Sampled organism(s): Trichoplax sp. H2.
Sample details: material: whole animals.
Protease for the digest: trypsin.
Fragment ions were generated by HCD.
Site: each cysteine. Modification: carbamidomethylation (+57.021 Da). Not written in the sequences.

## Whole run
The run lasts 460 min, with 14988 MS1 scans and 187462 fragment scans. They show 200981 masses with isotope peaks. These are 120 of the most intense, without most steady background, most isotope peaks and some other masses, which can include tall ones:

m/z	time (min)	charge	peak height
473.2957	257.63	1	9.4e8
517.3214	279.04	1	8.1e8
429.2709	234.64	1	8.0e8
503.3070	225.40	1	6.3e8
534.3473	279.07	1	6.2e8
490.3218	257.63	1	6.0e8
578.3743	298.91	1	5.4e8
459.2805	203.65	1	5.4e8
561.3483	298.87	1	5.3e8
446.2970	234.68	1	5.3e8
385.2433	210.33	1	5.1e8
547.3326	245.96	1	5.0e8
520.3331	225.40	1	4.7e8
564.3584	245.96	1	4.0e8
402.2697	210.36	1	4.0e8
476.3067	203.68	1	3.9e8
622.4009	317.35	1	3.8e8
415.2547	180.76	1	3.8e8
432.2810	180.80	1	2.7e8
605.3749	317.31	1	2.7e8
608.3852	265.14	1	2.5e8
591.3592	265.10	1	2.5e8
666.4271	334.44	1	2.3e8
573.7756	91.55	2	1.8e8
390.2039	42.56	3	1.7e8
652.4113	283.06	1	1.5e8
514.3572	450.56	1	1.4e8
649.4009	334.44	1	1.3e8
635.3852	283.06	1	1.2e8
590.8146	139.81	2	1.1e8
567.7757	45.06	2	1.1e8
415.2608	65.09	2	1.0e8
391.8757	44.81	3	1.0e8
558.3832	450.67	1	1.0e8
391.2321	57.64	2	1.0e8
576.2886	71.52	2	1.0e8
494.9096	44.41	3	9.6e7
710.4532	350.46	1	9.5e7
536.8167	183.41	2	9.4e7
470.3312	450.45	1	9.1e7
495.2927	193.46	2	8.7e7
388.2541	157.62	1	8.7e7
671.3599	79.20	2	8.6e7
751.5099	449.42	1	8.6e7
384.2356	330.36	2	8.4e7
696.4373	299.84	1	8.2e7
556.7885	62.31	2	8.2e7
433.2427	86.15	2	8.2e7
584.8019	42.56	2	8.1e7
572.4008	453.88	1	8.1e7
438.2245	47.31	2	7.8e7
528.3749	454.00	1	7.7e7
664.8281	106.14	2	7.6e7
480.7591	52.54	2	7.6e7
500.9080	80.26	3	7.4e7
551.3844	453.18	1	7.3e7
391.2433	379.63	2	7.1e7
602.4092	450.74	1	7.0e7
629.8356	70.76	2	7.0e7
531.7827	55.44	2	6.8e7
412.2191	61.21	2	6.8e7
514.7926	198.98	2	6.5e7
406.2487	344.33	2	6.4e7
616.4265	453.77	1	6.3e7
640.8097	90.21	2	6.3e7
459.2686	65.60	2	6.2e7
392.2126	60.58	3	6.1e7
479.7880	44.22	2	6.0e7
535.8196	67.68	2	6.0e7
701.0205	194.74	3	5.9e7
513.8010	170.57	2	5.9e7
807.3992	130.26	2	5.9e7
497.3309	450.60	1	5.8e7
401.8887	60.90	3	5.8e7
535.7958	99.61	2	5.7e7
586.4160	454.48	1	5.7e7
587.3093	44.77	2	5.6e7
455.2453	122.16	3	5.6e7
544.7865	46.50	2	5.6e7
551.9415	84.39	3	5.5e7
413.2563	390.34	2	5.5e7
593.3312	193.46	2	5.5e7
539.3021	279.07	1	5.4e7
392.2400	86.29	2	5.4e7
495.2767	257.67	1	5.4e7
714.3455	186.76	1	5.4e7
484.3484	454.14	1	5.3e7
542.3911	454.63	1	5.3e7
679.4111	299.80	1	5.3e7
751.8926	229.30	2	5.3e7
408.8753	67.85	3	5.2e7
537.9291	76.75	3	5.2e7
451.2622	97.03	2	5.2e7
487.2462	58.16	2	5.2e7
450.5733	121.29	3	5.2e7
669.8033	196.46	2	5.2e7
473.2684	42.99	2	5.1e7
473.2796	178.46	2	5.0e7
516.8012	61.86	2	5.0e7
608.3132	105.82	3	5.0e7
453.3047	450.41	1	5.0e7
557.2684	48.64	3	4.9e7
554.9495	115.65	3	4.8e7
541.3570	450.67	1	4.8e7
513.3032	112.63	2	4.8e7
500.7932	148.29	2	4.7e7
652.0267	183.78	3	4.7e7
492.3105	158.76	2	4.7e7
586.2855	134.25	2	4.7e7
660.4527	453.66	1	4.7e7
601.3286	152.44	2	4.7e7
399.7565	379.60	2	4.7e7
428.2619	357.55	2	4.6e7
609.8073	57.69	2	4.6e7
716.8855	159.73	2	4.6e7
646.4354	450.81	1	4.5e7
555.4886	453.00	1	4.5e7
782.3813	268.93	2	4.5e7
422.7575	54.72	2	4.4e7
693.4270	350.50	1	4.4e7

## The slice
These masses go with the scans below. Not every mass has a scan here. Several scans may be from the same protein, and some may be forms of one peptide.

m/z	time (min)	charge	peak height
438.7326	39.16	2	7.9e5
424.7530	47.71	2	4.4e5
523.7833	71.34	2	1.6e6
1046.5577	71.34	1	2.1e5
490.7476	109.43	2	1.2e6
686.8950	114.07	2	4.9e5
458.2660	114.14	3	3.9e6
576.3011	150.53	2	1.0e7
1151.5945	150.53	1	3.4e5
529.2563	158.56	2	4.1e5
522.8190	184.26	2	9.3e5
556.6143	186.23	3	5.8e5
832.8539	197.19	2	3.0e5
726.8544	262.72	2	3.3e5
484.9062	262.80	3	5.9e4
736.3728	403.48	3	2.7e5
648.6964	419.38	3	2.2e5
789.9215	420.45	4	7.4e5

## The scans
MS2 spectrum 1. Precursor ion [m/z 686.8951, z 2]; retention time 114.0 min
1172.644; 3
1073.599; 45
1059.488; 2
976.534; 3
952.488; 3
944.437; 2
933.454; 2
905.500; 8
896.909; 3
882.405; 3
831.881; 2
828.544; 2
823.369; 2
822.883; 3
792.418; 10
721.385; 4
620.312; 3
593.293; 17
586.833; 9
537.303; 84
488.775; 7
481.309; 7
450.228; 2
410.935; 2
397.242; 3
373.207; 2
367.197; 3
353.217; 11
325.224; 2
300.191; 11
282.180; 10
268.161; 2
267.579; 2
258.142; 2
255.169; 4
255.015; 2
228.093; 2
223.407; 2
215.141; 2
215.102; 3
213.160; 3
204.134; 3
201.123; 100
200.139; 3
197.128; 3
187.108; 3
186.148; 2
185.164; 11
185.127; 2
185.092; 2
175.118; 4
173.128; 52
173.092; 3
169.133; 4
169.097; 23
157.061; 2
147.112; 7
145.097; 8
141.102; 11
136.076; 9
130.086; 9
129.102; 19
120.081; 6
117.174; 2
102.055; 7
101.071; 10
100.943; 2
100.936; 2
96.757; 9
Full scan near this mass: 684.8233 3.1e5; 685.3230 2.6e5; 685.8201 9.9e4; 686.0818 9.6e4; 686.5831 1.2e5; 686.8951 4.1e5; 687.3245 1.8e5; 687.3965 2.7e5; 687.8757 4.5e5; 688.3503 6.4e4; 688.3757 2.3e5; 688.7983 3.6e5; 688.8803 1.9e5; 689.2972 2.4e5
Match: TVVPAIAKPEYGK - near certain
Protein: AB hydrolase-1 domain-containing protein (TRIADDRAFT_62743, B3SEQ9, Trichoplax adhaerens)
Fragment ions:
mz,ion
201.123,b2
537.303,y10(2+)
173.128,a2
1073.599,y10
169.097,internal-PA
129.102,y1-H2O
593.293,y5
300.191,b3
353.217,internal-PAIA
141.102,internal-PA-CO
282.180,b3-H2O
792.418,y7
136.076,imm. Y
586.833,y11(2+)
130.086,y1-NH3
905.500,y8
102.055,imm. E
481.309,internal-PAIAK
147.112,y1
488.775,y9(2+)
721.385,y6
169.133,internal-VP-CO
976.534,y9
197.128,internal-VP
187.108,y2-NH3
397.242,b4
367.197,y3
1172.644,y11
204.134,y2
200.139,internal-AK
185.127,internal-AI

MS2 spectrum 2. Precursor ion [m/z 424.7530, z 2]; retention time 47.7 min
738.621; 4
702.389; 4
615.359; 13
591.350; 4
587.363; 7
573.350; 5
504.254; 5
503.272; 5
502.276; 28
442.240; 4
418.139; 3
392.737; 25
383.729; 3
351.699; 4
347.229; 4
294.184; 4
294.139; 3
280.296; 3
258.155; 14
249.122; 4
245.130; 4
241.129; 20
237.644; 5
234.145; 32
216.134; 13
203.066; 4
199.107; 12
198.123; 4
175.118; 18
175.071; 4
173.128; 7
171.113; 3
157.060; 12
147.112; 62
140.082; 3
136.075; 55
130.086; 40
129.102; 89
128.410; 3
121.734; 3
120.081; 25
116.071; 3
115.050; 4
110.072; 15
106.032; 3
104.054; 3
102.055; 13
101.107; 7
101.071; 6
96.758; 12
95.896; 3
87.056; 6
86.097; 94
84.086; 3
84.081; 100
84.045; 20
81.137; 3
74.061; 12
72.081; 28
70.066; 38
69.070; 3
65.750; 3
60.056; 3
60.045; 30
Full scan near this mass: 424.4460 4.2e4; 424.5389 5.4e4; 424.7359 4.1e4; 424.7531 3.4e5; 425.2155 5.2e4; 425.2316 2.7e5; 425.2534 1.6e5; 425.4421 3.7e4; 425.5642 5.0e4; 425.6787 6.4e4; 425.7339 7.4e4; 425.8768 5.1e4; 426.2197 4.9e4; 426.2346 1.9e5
Match: TRPFISK - very likely
Protein: Signal recognition particle 54 kDa protein (TRIADDRAFT_36767, B3SCA1, Trichoplax adhaerens)
Fragment ions:
mz,ion
84.081,imm. K-NH3
86.097,imm. L/I
129.102,y1-H2O
147.112,y1
130.086,y1-NH3
70.066,imm. P
234.145,y2
60.045,imm. S
502.276,b4
120.081,imm. F
241.129,b2-NH3
258.155,b2
615.359,b5
216.134,y2-H2O
74.061,a1
101.107,imm. K
587.363,a5
702.389,b6
351.699,b6(2+)
347.229,y3
591.350,y5
245.130,internal-PF

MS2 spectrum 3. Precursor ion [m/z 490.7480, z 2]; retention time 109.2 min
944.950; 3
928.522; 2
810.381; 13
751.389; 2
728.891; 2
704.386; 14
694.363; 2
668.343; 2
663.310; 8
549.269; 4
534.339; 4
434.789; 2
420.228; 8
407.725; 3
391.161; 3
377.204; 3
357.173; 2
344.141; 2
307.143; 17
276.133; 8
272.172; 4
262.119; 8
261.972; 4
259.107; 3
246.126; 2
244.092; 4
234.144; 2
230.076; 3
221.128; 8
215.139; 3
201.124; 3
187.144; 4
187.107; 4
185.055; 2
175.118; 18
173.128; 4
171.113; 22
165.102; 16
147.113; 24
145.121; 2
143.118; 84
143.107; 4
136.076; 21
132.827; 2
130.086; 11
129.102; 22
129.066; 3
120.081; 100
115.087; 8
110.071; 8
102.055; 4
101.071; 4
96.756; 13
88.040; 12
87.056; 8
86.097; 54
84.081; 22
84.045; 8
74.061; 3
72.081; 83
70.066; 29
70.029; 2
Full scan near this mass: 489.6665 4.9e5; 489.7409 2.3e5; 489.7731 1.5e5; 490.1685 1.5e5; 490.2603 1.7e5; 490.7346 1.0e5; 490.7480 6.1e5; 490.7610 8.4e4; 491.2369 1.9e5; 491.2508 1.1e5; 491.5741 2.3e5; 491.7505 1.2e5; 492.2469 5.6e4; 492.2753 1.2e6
Match: AVFNELCK - near certain
Protein: Signal recognition particle 54 kDa protein (TRIADDRAFT_36767, B3SCA1, Trichoplax adhaerens)
Fragment ions:
mz,ion
120.081,imm. F
143.118,a2
72.081,imm. V
86.097,imm. L/I
147.113,y1
84.081,imm. K-NH3
129.102,y1-H2O
171.113,b2
307.143,y2
810.381,y6
130.086,y1-NH3
87.056,imm. N
663.310,y5
84.045,imm. E-H2O
420.228,y3
262.119,internal-FN
244.092,internal-NE
549.269,y4
102.055,imm. E
391.161,internal-FNE

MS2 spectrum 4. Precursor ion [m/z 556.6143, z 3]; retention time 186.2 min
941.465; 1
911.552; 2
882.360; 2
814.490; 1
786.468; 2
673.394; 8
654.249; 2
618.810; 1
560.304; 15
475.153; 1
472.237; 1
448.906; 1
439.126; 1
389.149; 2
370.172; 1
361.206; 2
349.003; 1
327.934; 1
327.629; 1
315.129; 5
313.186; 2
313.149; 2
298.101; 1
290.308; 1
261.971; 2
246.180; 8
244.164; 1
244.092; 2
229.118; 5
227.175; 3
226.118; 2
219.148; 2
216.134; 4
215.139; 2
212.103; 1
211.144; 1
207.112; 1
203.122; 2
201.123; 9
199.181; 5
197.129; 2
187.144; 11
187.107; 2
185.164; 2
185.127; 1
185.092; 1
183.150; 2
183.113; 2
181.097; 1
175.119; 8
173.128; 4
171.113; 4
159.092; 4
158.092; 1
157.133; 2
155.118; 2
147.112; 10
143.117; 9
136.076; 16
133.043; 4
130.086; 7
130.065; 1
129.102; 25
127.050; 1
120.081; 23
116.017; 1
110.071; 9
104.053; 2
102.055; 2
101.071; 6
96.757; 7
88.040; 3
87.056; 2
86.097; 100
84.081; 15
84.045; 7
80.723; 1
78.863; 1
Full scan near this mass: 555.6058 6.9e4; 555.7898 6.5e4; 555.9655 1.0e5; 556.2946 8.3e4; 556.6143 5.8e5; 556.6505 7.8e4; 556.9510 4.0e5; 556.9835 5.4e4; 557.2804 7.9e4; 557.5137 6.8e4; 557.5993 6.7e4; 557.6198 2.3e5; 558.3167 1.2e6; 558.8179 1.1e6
Match: SKDYCIDLLAQDVK - near certain
Protein: AB hydrolase-1 domain-containing protein (TRIADDRAFT_62743, B3SEQ9, Trichoplax adhaerens)
Fragment ions:
mz,ion
86.097,imm. L/I
129.102,y1-H2O
136.076,imm. Y
560.304,y5
84.081,imm. K-NH3
147.112,y1
201.123,internal-ID-CO
246.180,y2
130.086,y1-NH3
84.045,imm. Q-NH3
101.071,imm. Q
199.181,internal-LL-CO
229.118,internal-ID
315.129,internal-AQD
133.043,imm. C(cam)
216.134,b2
227.175,internal-LL
88.040,imm. D
654.249,b5
157.133,internal-LA-CO
244.092,internal-QD
361.206,y3
313.186,internal-LAQ
389.149,internal-CID
882.360,b7
313.149,b3-H2O
786.468,y7
439.126,internal-DYC
472.237,y4-NH3
185.127,internal-LA
327.629,b5(2+)

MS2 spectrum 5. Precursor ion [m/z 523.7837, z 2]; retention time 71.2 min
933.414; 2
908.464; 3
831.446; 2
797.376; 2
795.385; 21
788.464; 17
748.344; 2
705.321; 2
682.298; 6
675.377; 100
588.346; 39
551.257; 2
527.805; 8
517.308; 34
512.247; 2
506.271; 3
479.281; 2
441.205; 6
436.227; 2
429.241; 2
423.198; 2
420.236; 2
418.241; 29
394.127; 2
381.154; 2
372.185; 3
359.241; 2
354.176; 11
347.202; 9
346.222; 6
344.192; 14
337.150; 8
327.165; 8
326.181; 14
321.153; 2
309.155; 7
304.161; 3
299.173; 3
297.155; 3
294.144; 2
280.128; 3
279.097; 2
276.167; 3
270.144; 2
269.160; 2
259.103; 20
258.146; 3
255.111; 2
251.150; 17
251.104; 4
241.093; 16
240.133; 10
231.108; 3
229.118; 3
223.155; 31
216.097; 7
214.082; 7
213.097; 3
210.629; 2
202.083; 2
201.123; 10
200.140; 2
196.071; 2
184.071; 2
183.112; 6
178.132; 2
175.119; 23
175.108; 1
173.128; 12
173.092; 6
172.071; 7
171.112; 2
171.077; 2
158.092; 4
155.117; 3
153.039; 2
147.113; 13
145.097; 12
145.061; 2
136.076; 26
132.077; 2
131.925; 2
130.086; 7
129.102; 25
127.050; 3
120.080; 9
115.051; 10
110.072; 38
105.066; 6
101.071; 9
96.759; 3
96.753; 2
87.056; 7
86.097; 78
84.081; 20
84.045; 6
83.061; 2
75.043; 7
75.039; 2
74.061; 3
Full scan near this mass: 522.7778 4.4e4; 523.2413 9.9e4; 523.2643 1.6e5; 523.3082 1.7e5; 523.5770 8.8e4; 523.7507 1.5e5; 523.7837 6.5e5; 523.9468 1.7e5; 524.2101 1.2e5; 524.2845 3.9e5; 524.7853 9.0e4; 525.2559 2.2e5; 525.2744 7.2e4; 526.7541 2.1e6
Match: GGGSLSAVAATR - near certain
Protein: Signal recognition particle 54 kDa protein (TRIADDRAFT_36767, B3SCA1, Trichoplax adhaerens)
Fragment ions:
mz,ion
675.377,y7
86.097,imm. L/I
588.346,y6
517.308,y5
418.241,y4
175.119,y1
259.103,b4
788.464,y8
241.093,b4-H2O
344.192,a5
173.128,internal-SL-CO
145.097,internal-AT-CO
354.176,b5-H2O
115.051,b2
240.133,internal-GSL-H2O
201.123,internal-SL
347.202,y3
87.056,a2
172.071,b3
183.112,internal-SL-H2O
441.205,b6-H2O
173.092,internal-AT
158.092,y1-NH3
127.050,internal-GS-H2O
372.185,b5
276.167,y2
74.061,imm. T
231.108,a4
258.146,internal-GSL
512.247,b7-H2O
202.083,internal-GGS
145.061,internal-GS
171.112,internal-AV
184.071,internal-GGS-H2O
429.241,y9-H2O(2+)
Looks chimeric with: HILMGSTMR, 2+, precursor 523.27. Ions: b2 251.150, y5 551.257, y6 682.298, y7 795.385, y8 908.464

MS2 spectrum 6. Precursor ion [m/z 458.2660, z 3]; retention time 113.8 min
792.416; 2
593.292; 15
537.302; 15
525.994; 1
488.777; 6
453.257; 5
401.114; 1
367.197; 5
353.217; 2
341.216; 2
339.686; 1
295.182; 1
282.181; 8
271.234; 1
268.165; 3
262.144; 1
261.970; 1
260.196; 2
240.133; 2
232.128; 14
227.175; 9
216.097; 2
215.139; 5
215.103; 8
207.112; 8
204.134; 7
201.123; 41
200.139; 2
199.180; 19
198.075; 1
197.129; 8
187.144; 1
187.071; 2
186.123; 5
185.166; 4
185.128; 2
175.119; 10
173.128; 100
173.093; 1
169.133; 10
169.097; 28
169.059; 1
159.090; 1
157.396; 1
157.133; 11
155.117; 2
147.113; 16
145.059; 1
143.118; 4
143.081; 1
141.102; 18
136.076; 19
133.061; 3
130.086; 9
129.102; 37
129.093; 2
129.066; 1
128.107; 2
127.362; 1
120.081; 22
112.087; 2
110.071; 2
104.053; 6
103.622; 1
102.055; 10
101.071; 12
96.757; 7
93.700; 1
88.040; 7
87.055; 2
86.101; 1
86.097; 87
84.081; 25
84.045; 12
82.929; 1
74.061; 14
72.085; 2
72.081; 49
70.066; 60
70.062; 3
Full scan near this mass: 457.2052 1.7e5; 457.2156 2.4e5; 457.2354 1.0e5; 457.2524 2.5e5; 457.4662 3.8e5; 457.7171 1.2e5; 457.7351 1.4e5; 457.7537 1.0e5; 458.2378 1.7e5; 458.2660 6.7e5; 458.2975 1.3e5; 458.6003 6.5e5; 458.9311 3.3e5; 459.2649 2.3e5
Same neutral mass as scan 1, at another charge and at about the same time. The peaks in common include that scan's b2, y1, y2, y3, y5, y7, y9(2+) and y10(2+).
Match: TVVPAIAKPEYGK - near certain
Protein: AB hydrolase-1 domain-containing protein (TRIADDRAFT_62743, B3SEQ9, Trichoplax adhaerens)
Fragment ions:
mz,ion
173.128,a2
86.097,imm. L/I
70.066,imm. P
72.081,imm. V
201.123,b2
129.102,y1-H2O
169.097,internal-PA
84.081,imm. K-NH3
136.076,imm. Y
141.102,internal-PA-CO
147.113,y1
537.302,y10(2+)
593.292,y5
74.061,y1(2+)
84.045,imm. E-H2O
157.133,internal-AI-CO
169.133,internal-VP-CO
102.055,imm. E
130.086,y1-NH3
197.129,internal-VP
282.181,b3-H2O
204.134,y2
488.777,y9(2+)
367.197,y3
186.123,y2-H2O
453.257,y8(2+)
268.165,internal-VPA
353.217,internal-PAIA
185.128,internal-AI
200.139,internal-AK
792.416,y7

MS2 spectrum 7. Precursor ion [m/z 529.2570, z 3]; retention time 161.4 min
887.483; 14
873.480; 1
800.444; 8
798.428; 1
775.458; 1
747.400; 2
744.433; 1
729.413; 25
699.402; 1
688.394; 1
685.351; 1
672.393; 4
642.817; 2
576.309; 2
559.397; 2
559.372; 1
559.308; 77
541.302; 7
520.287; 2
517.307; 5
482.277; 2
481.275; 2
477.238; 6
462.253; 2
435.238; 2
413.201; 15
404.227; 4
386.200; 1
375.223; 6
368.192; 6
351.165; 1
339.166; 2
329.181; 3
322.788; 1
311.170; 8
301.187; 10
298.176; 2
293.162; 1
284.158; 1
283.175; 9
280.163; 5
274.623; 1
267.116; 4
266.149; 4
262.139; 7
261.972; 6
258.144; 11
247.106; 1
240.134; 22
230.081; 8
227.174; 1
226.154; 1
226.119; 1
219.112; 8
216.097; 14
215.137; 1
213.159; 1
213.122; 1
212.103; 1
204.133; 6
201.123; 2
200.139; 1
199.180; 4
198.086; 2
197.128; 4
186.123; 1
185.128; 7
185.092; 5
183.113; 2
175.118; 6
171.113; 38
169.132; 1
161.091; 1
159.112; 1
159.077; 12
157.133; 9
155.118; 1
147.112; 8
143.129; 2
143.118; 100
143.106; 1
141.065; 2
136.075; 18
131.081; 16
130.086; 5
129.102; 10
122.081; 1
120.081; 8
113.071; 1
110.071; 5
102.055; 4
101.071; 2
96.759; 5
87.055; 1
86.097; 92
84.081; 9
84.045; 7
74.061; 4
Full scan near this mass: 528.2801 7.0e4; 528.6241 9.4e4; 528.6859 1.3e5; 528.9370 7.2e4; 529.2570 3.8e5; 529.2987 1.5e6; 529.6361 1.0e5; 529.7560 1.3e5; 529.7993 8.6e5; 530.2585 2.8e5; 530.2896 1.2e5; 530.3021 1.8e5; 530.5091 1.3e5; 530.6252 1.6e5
Match: no peptide assigned
Several fragments fit a peptide of similar m/z: GLSAGIPSLDK, 2+, precursor 529.30. Ions: y1 147.112, b2 171.113, b3 258.144, y2 262.139, b4 329.181, y3 375.223, b5 386.200, y4 462.253, y5 559.308, y6 672.393, y7 729.413, y9 887.483

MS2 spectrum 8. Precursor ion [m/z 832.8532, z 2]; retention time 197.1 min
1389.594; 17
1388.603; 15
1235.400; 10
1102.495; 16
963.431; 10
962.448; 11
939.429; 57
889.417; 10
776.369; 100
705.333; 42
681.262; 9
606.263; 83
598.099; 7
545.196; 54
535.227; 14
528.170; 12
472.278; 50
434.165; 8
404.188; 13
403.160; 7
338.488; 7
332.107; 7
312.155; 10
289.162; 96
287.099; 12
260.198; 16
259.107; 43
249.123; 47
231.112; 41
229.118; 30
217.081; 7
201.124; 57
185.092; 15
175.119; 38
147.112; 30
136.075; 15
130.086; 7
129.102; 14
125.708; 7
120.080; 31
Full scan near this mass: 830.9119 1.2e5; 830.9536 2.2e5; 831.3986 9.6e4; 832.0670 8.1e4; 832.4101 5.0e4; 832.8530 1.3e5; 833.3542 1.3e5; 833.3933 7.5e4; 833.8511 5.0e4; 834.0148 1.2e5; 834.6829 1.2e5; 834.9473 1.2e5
Match: EFGNDYYAVAMDNR - near certain
Protein: AB hydrolase-1 domain-containing protein (TRIADDRAFT_62743, B3SEQ9, Trichoplax adhaerens)
Fragment ions:
mz,ion
776.369,y7
289.162,y2
606.263,y5
939.429,y8
545.196,b5-H2O
249.123,a2
259.107,b2-H2O
705.333,y6
175.119,y1
120.080,imm. F
1102.495,y9
136.075,imm. Y
535.227,y4
404.188,y3
287.099,internal-GND
434.165,internal-FGND

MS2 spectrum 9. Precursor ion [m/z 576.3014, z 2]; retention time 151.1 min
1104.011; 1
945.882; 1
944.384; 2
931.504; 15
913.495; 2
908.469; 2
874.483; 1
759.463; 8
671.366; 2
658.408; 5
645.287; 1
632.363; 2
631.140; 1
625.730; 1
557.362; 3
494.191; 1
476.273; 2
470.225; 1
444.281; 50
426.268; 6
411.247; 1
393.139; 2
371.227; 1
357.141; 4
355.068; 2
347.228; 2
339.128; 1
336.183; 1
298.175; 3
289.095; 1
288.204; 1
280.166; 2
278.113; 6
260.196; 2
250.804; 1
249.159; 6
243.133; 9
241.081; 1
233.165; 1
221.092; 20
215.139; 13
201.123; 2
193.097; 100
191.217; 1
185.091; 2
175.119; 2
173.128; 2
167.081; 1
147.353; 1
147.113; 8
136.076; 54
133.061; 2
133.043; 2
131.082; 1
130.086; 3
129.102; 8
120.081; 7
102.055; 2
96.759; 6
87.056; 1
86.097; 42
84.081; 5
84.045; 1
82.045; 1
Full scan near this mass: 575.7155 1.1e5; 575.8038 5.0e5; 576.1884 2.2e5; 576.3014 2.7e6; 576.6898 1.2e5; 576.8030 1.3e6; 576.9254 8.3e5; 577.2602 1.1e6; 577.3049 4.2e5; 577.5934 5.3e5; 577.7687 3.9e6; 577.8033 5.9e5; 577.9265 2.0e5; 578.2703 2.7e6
Match: GYGDTTIPSLK - near certain
Protein: AB hydrolase-1 domain-containing protein (TRIADDRAFT_62743, B3SEQ9, Trichoplax adhaerens)
Fragment ions:
mz,ion
193.097,a2
136.076,imm. Y
444.281,y4
86.097,imm. L/I
221.092,b2
931.504,y9
215.139,internal-TI
759.463,y7
147.113,y1
129.102,y1-H2O
426.268,y4-H2O
278.113,b3
84.081,imm. K-NH3
658.408,y6
130.086,y1-NH3
557.362,y5
298.175,internal-IPS
173.128,internal-SL-CO
280.166,internal-IPS-H2O
393.139,b4
260.196,y2
201.123,internal-SL
913.495,y9-H2O
347.228,y3
185.091,internal-PS
371.227,y7-H2O(2+)
874.483,y8
167.081,internal-PS-H2O
494.191,b5

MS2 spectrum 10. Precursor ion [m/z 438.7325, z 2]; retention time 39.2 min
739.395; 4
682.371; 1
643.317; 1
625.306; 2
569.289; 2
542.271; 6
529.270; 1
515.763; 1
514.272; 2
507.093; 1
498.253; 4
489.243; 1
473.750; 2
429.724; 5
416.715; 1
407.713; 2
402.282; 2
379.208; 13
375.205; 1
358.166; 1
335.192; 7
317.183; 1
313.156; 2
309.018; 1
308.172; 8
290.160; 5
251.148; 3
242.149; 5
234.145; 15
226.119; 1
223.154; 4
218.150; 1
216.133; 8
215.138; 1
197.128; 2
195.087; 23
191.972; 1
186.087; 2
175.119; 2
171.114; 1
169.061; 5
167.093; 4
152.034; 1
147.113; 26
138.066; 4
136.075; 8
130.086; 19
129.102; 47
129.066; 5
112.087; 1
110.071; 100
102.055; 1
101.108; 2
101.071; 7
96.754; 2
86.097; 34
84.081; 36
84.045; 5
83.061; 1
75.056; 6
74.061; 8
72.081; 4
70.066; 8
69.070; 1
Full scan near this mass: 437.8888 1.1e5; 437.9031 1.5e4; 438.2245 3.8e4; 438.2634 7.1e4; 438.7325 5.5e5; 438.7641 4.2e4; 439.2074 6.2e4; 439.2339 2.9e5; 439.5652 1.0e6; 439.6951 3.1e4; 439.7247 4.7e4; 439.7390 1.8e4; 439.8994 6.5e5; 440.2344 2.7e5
Match: HGIAYTSK - near certain
Protein: AB hydrolase-1 domain-containing protein (TRIADDRAFT_62743, B3SEQ9, Trichoplax adhaerens)
Fragment ions:
mz,ion
110.071,imm. H
129.102,y1-H2O
84.081,imm. K-NH3
86.097,imm. L/I
147.113,y1
195.087,b2
130.086,y1-NH3
234.145,y2
379.208,b4
136.075,imm. Y
216.133,y2-H2O
74.061,imm. T
308.172,b3
335.192,y3
542.271,b5
429.724,parent-H2O(2+)
290.160,b3-H2O
242.149,internal-GIA
167.093,a2
498.253,y4
739.395,y7
625.306,b6-H2O
313.156,b6-H2O(2+)
101.108,imm. K
569.289,y5
682.371,y6
643.317,b6
171.114,internal-GI
317.183,y3-H2O

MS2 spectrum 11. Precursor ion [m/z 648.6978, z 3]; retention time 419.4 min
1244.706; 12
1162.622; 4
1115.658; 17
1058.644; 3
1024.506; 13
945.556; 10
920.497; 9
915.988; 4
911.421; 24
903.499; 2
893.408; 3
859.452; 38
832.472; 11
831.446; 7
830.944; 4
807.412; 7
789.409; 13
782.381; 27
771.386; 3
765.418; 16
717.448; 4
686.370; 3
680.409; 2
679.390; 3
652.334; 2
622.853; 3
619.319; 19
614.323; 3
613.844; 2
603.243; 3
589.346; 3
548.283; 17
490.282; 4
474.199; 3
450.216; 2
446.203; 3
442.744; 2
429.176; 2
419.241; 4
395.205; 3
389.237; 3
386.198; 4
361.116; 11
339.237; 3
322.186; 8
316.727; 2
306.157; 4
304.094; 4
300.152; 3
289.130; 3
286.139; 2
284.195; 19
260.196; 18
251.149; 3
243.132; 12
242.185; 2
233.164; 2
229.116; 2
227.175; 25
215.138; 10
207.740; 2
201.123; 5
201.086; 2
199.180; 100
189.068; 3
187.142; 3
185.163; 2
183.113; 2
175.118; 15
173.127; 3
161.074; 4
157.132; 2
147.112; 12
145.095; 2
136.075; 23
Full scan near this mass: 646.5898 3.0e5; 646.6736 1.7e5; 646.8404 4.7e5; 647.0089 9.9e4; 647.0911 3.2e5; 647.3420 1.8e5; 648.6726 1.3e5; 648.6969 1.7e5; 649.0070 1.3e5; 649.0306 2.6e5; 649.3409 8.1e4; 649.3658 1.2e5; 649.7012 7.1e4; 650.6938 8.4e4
Match: LLGMGDIEGLIDKVTELK - near certain
Protein: Signal recognition particle 54 kDa protein (TRIADDRAFT_36767, B3SCA1, Trichoplax adhaerens)
Fragment ions:
mz,ion
199.180,a2
859.452,y16(2+)
227.175,b2
284.195,b3
260.196,y2
1115.658,y10
765.418,y14(2+)
1244.706,y11
243.132,internal-IE
147.112,y1
832.472,y7
361.116,internal-GMGD
945.556,y8
215.138,internal-IE-CO
831.446,y15(2+) 13C
201.123,internal-VT
717.448,y6
490.282,y4
830.944,y15(2+)
161.074,internal-GM-CO
304.094,internal-MGD
915.988,y17(2+)
679.390,y12(2+)
389.237,y3
1058.644,y9
300.152,internal-IEG
589.346,y5
189.068,internal-GM
173.127,internal-VT-CO
622.853,y11(2+)
229.116,internal-DI
613.844,y11-H2O(2+)
183.113,internal-VT-H2O
242.185,y2-H2O
286.139,internal-GDI
Looks chimeric with: IHAPWTTLLEYAEIMR, 3+, precursor 648.67. Ions: y1 175.118, b2 251.149, y2 306.157, b3 322.186, y3 419.241, y4 548.283, y5 619.319, y6 782.381, b7 807.412, y7 911.421, b8 920.497, y8 1024.506, b10 1162.622

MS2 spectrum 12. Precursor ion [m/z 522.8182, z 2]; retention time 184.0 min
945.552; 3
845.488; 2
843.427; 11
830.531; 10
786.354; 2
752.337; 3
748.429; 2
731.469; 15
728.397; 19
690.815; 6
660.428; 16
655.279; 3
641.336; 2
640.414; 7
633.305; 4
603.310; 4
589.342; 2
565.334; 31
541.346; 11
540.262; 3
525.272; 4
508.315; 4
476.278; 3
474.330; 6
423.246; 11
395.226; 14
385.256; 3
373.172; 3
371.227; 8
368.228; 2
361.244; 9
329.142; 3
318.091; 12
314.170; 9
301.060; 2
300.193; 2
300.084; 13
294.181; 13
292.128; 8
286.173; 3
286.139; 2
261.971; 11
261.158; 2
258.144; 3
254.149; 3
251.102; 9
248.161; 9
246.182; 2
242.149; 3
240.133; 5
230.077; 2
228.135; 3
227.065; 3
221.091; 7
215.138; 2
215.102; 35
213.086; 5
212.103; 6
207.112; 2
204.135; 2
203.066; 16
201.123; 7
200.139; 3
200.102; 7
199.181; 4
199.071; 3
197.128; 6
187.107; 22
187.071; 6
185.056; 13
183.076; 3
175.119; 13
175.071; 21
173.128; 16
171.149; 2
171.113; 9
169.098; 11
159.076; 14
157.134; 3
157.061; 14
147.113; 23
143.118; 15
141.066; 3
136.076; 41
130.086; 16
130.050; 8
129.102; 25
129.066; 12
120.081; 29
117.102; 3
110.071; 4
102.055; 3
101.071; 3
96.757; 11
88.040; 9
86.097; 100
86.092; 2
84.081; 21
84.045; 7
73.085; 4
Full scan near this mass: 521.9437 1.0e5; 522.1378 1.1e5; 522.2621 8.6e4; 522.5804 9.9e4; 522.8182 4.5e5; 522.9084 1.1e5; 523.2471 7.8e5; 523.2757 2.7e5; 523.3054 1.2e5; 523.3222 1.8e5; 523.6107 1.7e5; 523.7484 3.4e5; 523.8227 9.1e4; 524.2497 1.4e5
Match: VDVASVIITK - near certain
Protein: Signal recognition particle 54 kDa protein (TRIADDRAFT_36767, B3SCA1, Trichoplax adhaerens)
Fragment ions:
mz,ion
86.097,imm. L/I
215.102,b2
129.102,y1-H2O
147.113,y1
187.107,a2
84.081,imm. K-NH3
660.428,y6
130.086,y1-NH3
731.469,y7
830.531,y8
88.040,imm. D
314.170,b3
248.161,y2
361.244,y3
371.227,internal-ASVI
474.330,y4
240.133,internal-VAS-H2O
945.552,y9
373.172,internal-DVAS
258.144,internal-VAS
286.173,a3
300.193,internal-SVI
286.139,internal-DVA

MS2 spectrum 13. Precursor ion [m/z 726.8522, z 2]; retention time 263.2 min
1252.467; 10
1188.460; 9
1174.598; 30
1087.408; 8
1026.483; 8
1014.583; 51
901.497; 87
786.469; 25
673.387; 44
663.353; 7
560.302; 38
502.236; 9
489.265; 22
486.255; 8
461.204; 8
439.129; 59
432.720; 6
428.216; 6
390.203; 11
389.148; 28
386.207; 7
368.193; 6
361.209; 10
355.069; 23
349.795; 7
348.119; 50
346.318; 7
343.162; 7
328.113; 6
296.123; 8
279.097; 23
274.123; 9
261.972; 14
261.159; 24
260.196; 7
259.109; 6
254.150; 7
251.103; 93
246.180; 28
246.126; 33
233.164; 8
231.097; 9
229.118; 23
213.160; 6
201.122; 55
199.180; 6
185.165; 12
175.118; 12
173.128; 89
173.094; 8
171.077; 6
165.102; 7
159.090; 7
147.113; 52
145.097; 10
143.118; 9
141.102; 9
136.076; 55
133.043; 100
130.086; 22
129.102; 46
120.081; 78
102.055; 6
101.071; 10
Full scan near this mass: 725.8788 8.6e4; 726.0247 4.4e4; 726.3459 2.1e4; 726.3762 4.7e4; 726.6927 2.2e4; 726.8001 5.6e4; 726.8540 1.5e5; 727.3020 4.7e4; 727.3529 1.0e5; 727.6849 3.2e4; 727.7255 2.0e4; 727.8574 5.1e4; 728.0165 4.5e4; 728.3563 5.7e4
Compared with scan 4, the neutral mass is about 215.13 Da lighter. Recurring here: that scan's y1, y2, y3, y5 and y7. Shifted by that mass: scan 4's b5 to 439.129 (b3 here).
Match: DYCIDLLAQDVK - near certain
Protein: AB hydrolase-1 domain-containing protein (TRIADDRAFT_62743, B3SEQ9, Trichoplax adhaerens)
Fragment ions:
mz,ion
133.043,imm. C(cam)
251.103,a2
901.497,y8
439.129,b3
136.076,imm. Y
201.122,internal-ID-CO
147.113,y1
1014.583,y9
129.102,y1-H2O
673.387,y6
560.302,y5
246.126,internal-CI-CO
246.180,y2
389.148,internal-CID
786.469,y7
229.118,internal-ID
279.097,b2
130.086,y1-NH3
489.265,y4
101.071,imm. Q
361.209,y3
274.123,internal-CI
343.162,internal-QDV
428.216,internal-LAQD

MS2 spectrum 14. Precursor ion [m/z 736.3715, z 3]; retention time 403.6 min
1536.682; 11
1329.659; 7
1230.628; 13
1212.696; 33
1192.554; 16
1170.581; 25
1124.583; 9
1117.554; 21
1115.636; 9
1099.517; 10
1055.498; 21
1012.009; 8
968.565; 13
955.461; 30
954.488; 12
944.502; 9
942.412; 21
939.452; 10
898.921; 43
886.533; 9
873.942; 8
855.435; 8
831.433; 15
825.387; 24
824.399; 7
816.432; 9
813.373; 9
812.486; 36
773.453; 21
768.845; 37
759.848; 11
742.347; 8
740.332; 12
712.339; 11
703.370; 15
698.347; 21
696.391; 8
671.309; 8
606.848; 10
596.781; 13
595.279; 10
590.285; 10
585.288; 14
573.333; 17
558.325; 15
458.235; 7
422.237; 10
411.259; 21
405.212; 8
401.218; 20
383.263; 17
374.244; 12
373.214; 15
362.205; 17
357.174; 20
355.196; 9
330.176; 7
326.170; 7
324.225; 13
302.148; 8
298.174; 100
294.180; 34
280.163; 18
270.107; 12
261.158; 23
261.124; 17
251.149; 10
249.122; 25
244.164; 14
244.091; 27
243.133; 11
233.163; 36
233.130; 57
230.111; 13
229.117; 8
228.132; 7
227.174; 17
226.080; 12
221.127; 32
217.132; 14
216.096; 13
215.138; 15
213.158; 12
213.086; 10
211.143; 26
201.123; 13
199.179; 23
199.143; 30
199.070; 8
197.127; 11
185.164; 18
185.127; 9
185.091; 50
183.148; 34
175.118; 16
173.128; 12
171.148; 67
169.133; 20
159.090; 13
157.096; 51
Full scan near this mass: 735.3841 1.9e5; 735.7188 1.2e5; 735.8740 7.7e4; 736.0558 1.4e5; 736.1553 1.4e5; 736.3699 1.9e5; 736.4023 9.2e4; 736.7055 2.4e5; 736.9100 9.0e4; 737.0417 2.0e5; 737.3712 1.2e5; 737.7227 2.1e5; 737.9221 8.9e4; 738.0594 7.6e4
Match: SPIIFIGTGEHIEDFEQFK - near certain
Protein: Signal recognition particle 54 kDa protein (TRIADDRAFT_36767, B3SCA1, Trichoplax adhaerens)
Fragment ions:
mz,ion
298.174,b3
157.096,a2
185.091,b2
898.921,y15(2+)
768.845,y13(2+)
294.180,y2
955.461,y16(2+)
825.387,y14(2+)
942.412,y7
411.259,b4
698.347,y5
1055.498,y8
280.163,b3-H2O
383.263,a4
1192.554,y9
558.325,b5
216.096,internal-GTG
324.225,internal-PII
596.781,y9(2+)
740.332,y12(2+)
374.244,internal-IIF
1536.682,y13
759.848,y13-H2O(2+)
422.237,y3
813.373,y6
1012.009,y17(2+)
405.212,y3-NH3

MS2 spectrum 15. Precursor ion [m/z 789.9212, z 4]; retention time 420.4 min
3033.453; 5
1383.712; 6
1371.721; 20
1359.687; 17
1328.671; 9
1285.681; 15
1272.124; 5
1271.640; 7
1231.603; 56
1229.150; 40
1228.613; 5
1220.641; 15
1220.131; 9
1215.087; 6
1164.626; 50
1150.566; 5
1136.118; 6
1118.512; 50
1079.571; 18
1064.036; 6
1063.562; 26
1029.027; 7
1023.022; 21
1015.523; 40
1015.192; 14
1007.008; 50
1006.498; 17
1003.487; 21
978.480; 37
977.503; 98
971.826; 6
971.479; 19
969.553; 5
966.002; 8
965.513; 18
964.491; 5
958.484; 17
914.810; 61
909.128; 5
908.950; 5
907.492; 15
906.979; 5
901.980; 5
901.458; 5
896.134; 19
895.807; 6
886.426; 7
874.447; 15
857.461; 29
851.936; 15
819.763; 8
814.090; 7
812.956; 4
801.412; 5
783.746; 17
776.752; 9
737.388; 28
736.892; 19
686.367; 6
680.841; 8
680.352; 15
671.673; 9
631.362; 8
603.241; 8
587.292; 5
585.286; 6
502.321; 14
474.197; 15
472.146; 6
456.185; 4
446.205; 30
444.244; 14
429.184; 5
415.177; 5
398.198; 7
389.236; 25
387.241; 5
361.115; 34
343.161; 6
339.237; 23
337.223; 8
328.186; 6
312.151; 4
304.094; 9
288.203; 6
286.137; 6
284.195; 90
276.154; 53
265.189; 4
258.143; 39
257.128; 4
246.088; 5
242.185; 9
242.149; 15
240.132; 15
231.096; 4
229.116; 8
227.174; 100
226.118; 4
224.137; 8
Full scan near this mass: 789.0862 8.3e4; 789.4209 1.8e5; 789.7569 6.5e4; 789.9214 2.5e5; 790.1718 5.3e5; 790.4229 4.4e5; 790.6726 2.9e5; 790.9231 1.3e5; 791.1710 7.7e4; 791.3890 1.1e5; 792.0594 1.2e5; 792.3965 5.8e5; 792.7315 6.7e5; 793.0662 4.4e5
Compared with scan 11, this peptide measures about 1212.58 Da heavier. Shared peaks include scan 11's b2 and b3. Moved by the same mass, divided by the ion's charge: scan 11's y1 to 1359.687 (y11 here), y11(2+) to 1229.150 (y21(2+) here), y12(2+) to 1285.681 (y22(2+) here), y14(2+) to 1371.721 (y24(2+) here).
Match: LLGMGDIEGLIDKVTELKLDENEELIEK - near certain
Protein: Signal recognition particle 54 kDa protein (TRIADDRAFT_36767, B3SCA1, Trichoplax adhaerens)
Fragment ions:
mz,ion
227.174,b2
977.503,y26(3+)
284.195,b3
914.810,y24(3+)
1231.603,y10
276.154,y2
1164.626,y20(2+)
1118.512,y9
1229.150,y21(2+)
1015.523,y27(3+) 13C
258.143,y2-H2O
361.115,internal-GMGD
857.461,y22(3+)
737.388,y12(2+) 13C
389.236,y3
1023.022,y17(2+)
1003.487,y8
1371.721,y24(2+)
896.134,y23(3+) 13C
736.892,y12(2+)
1079.571,y18(2+)
965.513,y16(2+)
958.484,y25(3+)
1359.687,y11
1285.681,y22(2+)
680.352,y11(2+)
851.936,y14(2+)
1220.641,y21-NH3(2+)
874.447,y7
502.321,y4
1015.192,y27(3+)
444.244,internal-DKVT
242.185,internal-LK
304.094,internal-MGD
1220.131,y21-H2O(2+)
776.752,y20(3+)
631.362,y5
819.763,y21(3+)
229.116,internal-DI
886.426,b9
286.137,internal-GDI
1136.118,y19(2+)
895.807,y23(3+)
901.458,y15(2+)
587.292,b6
246.088,internal-GMG
801.412,y13(2+)
415.177,internal-GDIE
231.096,internal-TE

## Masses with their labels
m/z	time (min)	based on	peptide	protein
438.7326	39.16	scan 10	HGIAYTSK	AB hydrolase-1 domain-containing protein (B3SEQ9)
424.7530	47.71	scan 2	TRPFISK	Signal recognition particle 54 kDa protein (B3SCA1)
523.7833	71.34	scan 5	GGGSLSAVAATR	Signal recognition particle 54 kDa protein (B3SCA1)
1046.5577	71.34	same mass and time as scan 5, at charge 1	GGGSLSAVAATR	Signal recognition particle 54 kDa protein (B3SCA1)
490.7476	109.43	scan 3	AVFNELCK	Signal recognition particle 54 kDa protein (B3SCA1)
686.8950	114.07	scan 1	TVVPAIAKPEYGK	AB hydrolase-1 domain-containing protein (B3SEQ9)
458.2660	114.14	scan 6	TVVPAIAKPEYGK	AB hydrolase-1 domain-containing protein (B3SEQ9)
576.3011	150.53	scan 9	GYGDTTIPSLK	AB hydrolase-1 domain-containing protein (B3SEQ9)
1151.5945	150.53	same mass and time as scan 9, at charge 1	GYGDTTIPSLK	AB hydrolase-1 domain-containing protein (B3SEQ9)
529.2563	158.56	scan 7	unlabelled	-
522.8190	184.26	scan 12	VDVASVIITK	Signal recognition particle 54 kDa protein (B3SCA1)
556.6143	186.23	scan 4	SKDYCIDLLAQDVK	AB hydrolase-1 domain-containing protein (B3SEQ9)
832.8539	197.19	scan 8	EFGNDYYAVAMDNR	AB hydrolase-1 domain-containing protein (B3SEQ9)
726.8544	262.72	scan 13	DYCIDLLAQDVK	AB hydrolase-1 domain-containing protein (B3SEQ9)
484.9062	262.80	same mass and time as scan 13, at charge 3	DYCIDLLAQDVK	AB hydrolase-1 domain-containing protein (B3SEQ9)
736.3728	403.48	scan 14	SPIIFIGTGEHIEDFEQFK	Signal recognition particle 54 kDa protein (B3SCA1)
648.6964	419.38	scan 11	LLGMGDIEGLIDKVTELK	Signal recognition particle 54 kDa protein (B3SCA1)
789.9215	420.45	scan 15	LLGMGDIEGLIDKVTELKLDENEELIEK	Signal recognition particle 54 kDa protein (B3SCA1)

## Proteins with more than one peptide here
- Scans 1, 4, 6, 8, 9, 10 and 13: 6 peptides of AB hydrolase-1 domain-containing protein (TRIADDRAFT_62743, B3SEQ9, Trichoplax adhaerens). These scans cover residues 17-37 and 72-110 of its 112 residues.
- Scans 2, 3, 5, 11, 12, 14 and 15: 7 peptides of Signal recognition particle 54 kDa protein (TRIADDRAFT_36767, B3SCA1, Trichoplax adhaerens). These scans cover residues 78-85, 240-249 and 256-321 of its 505 residues.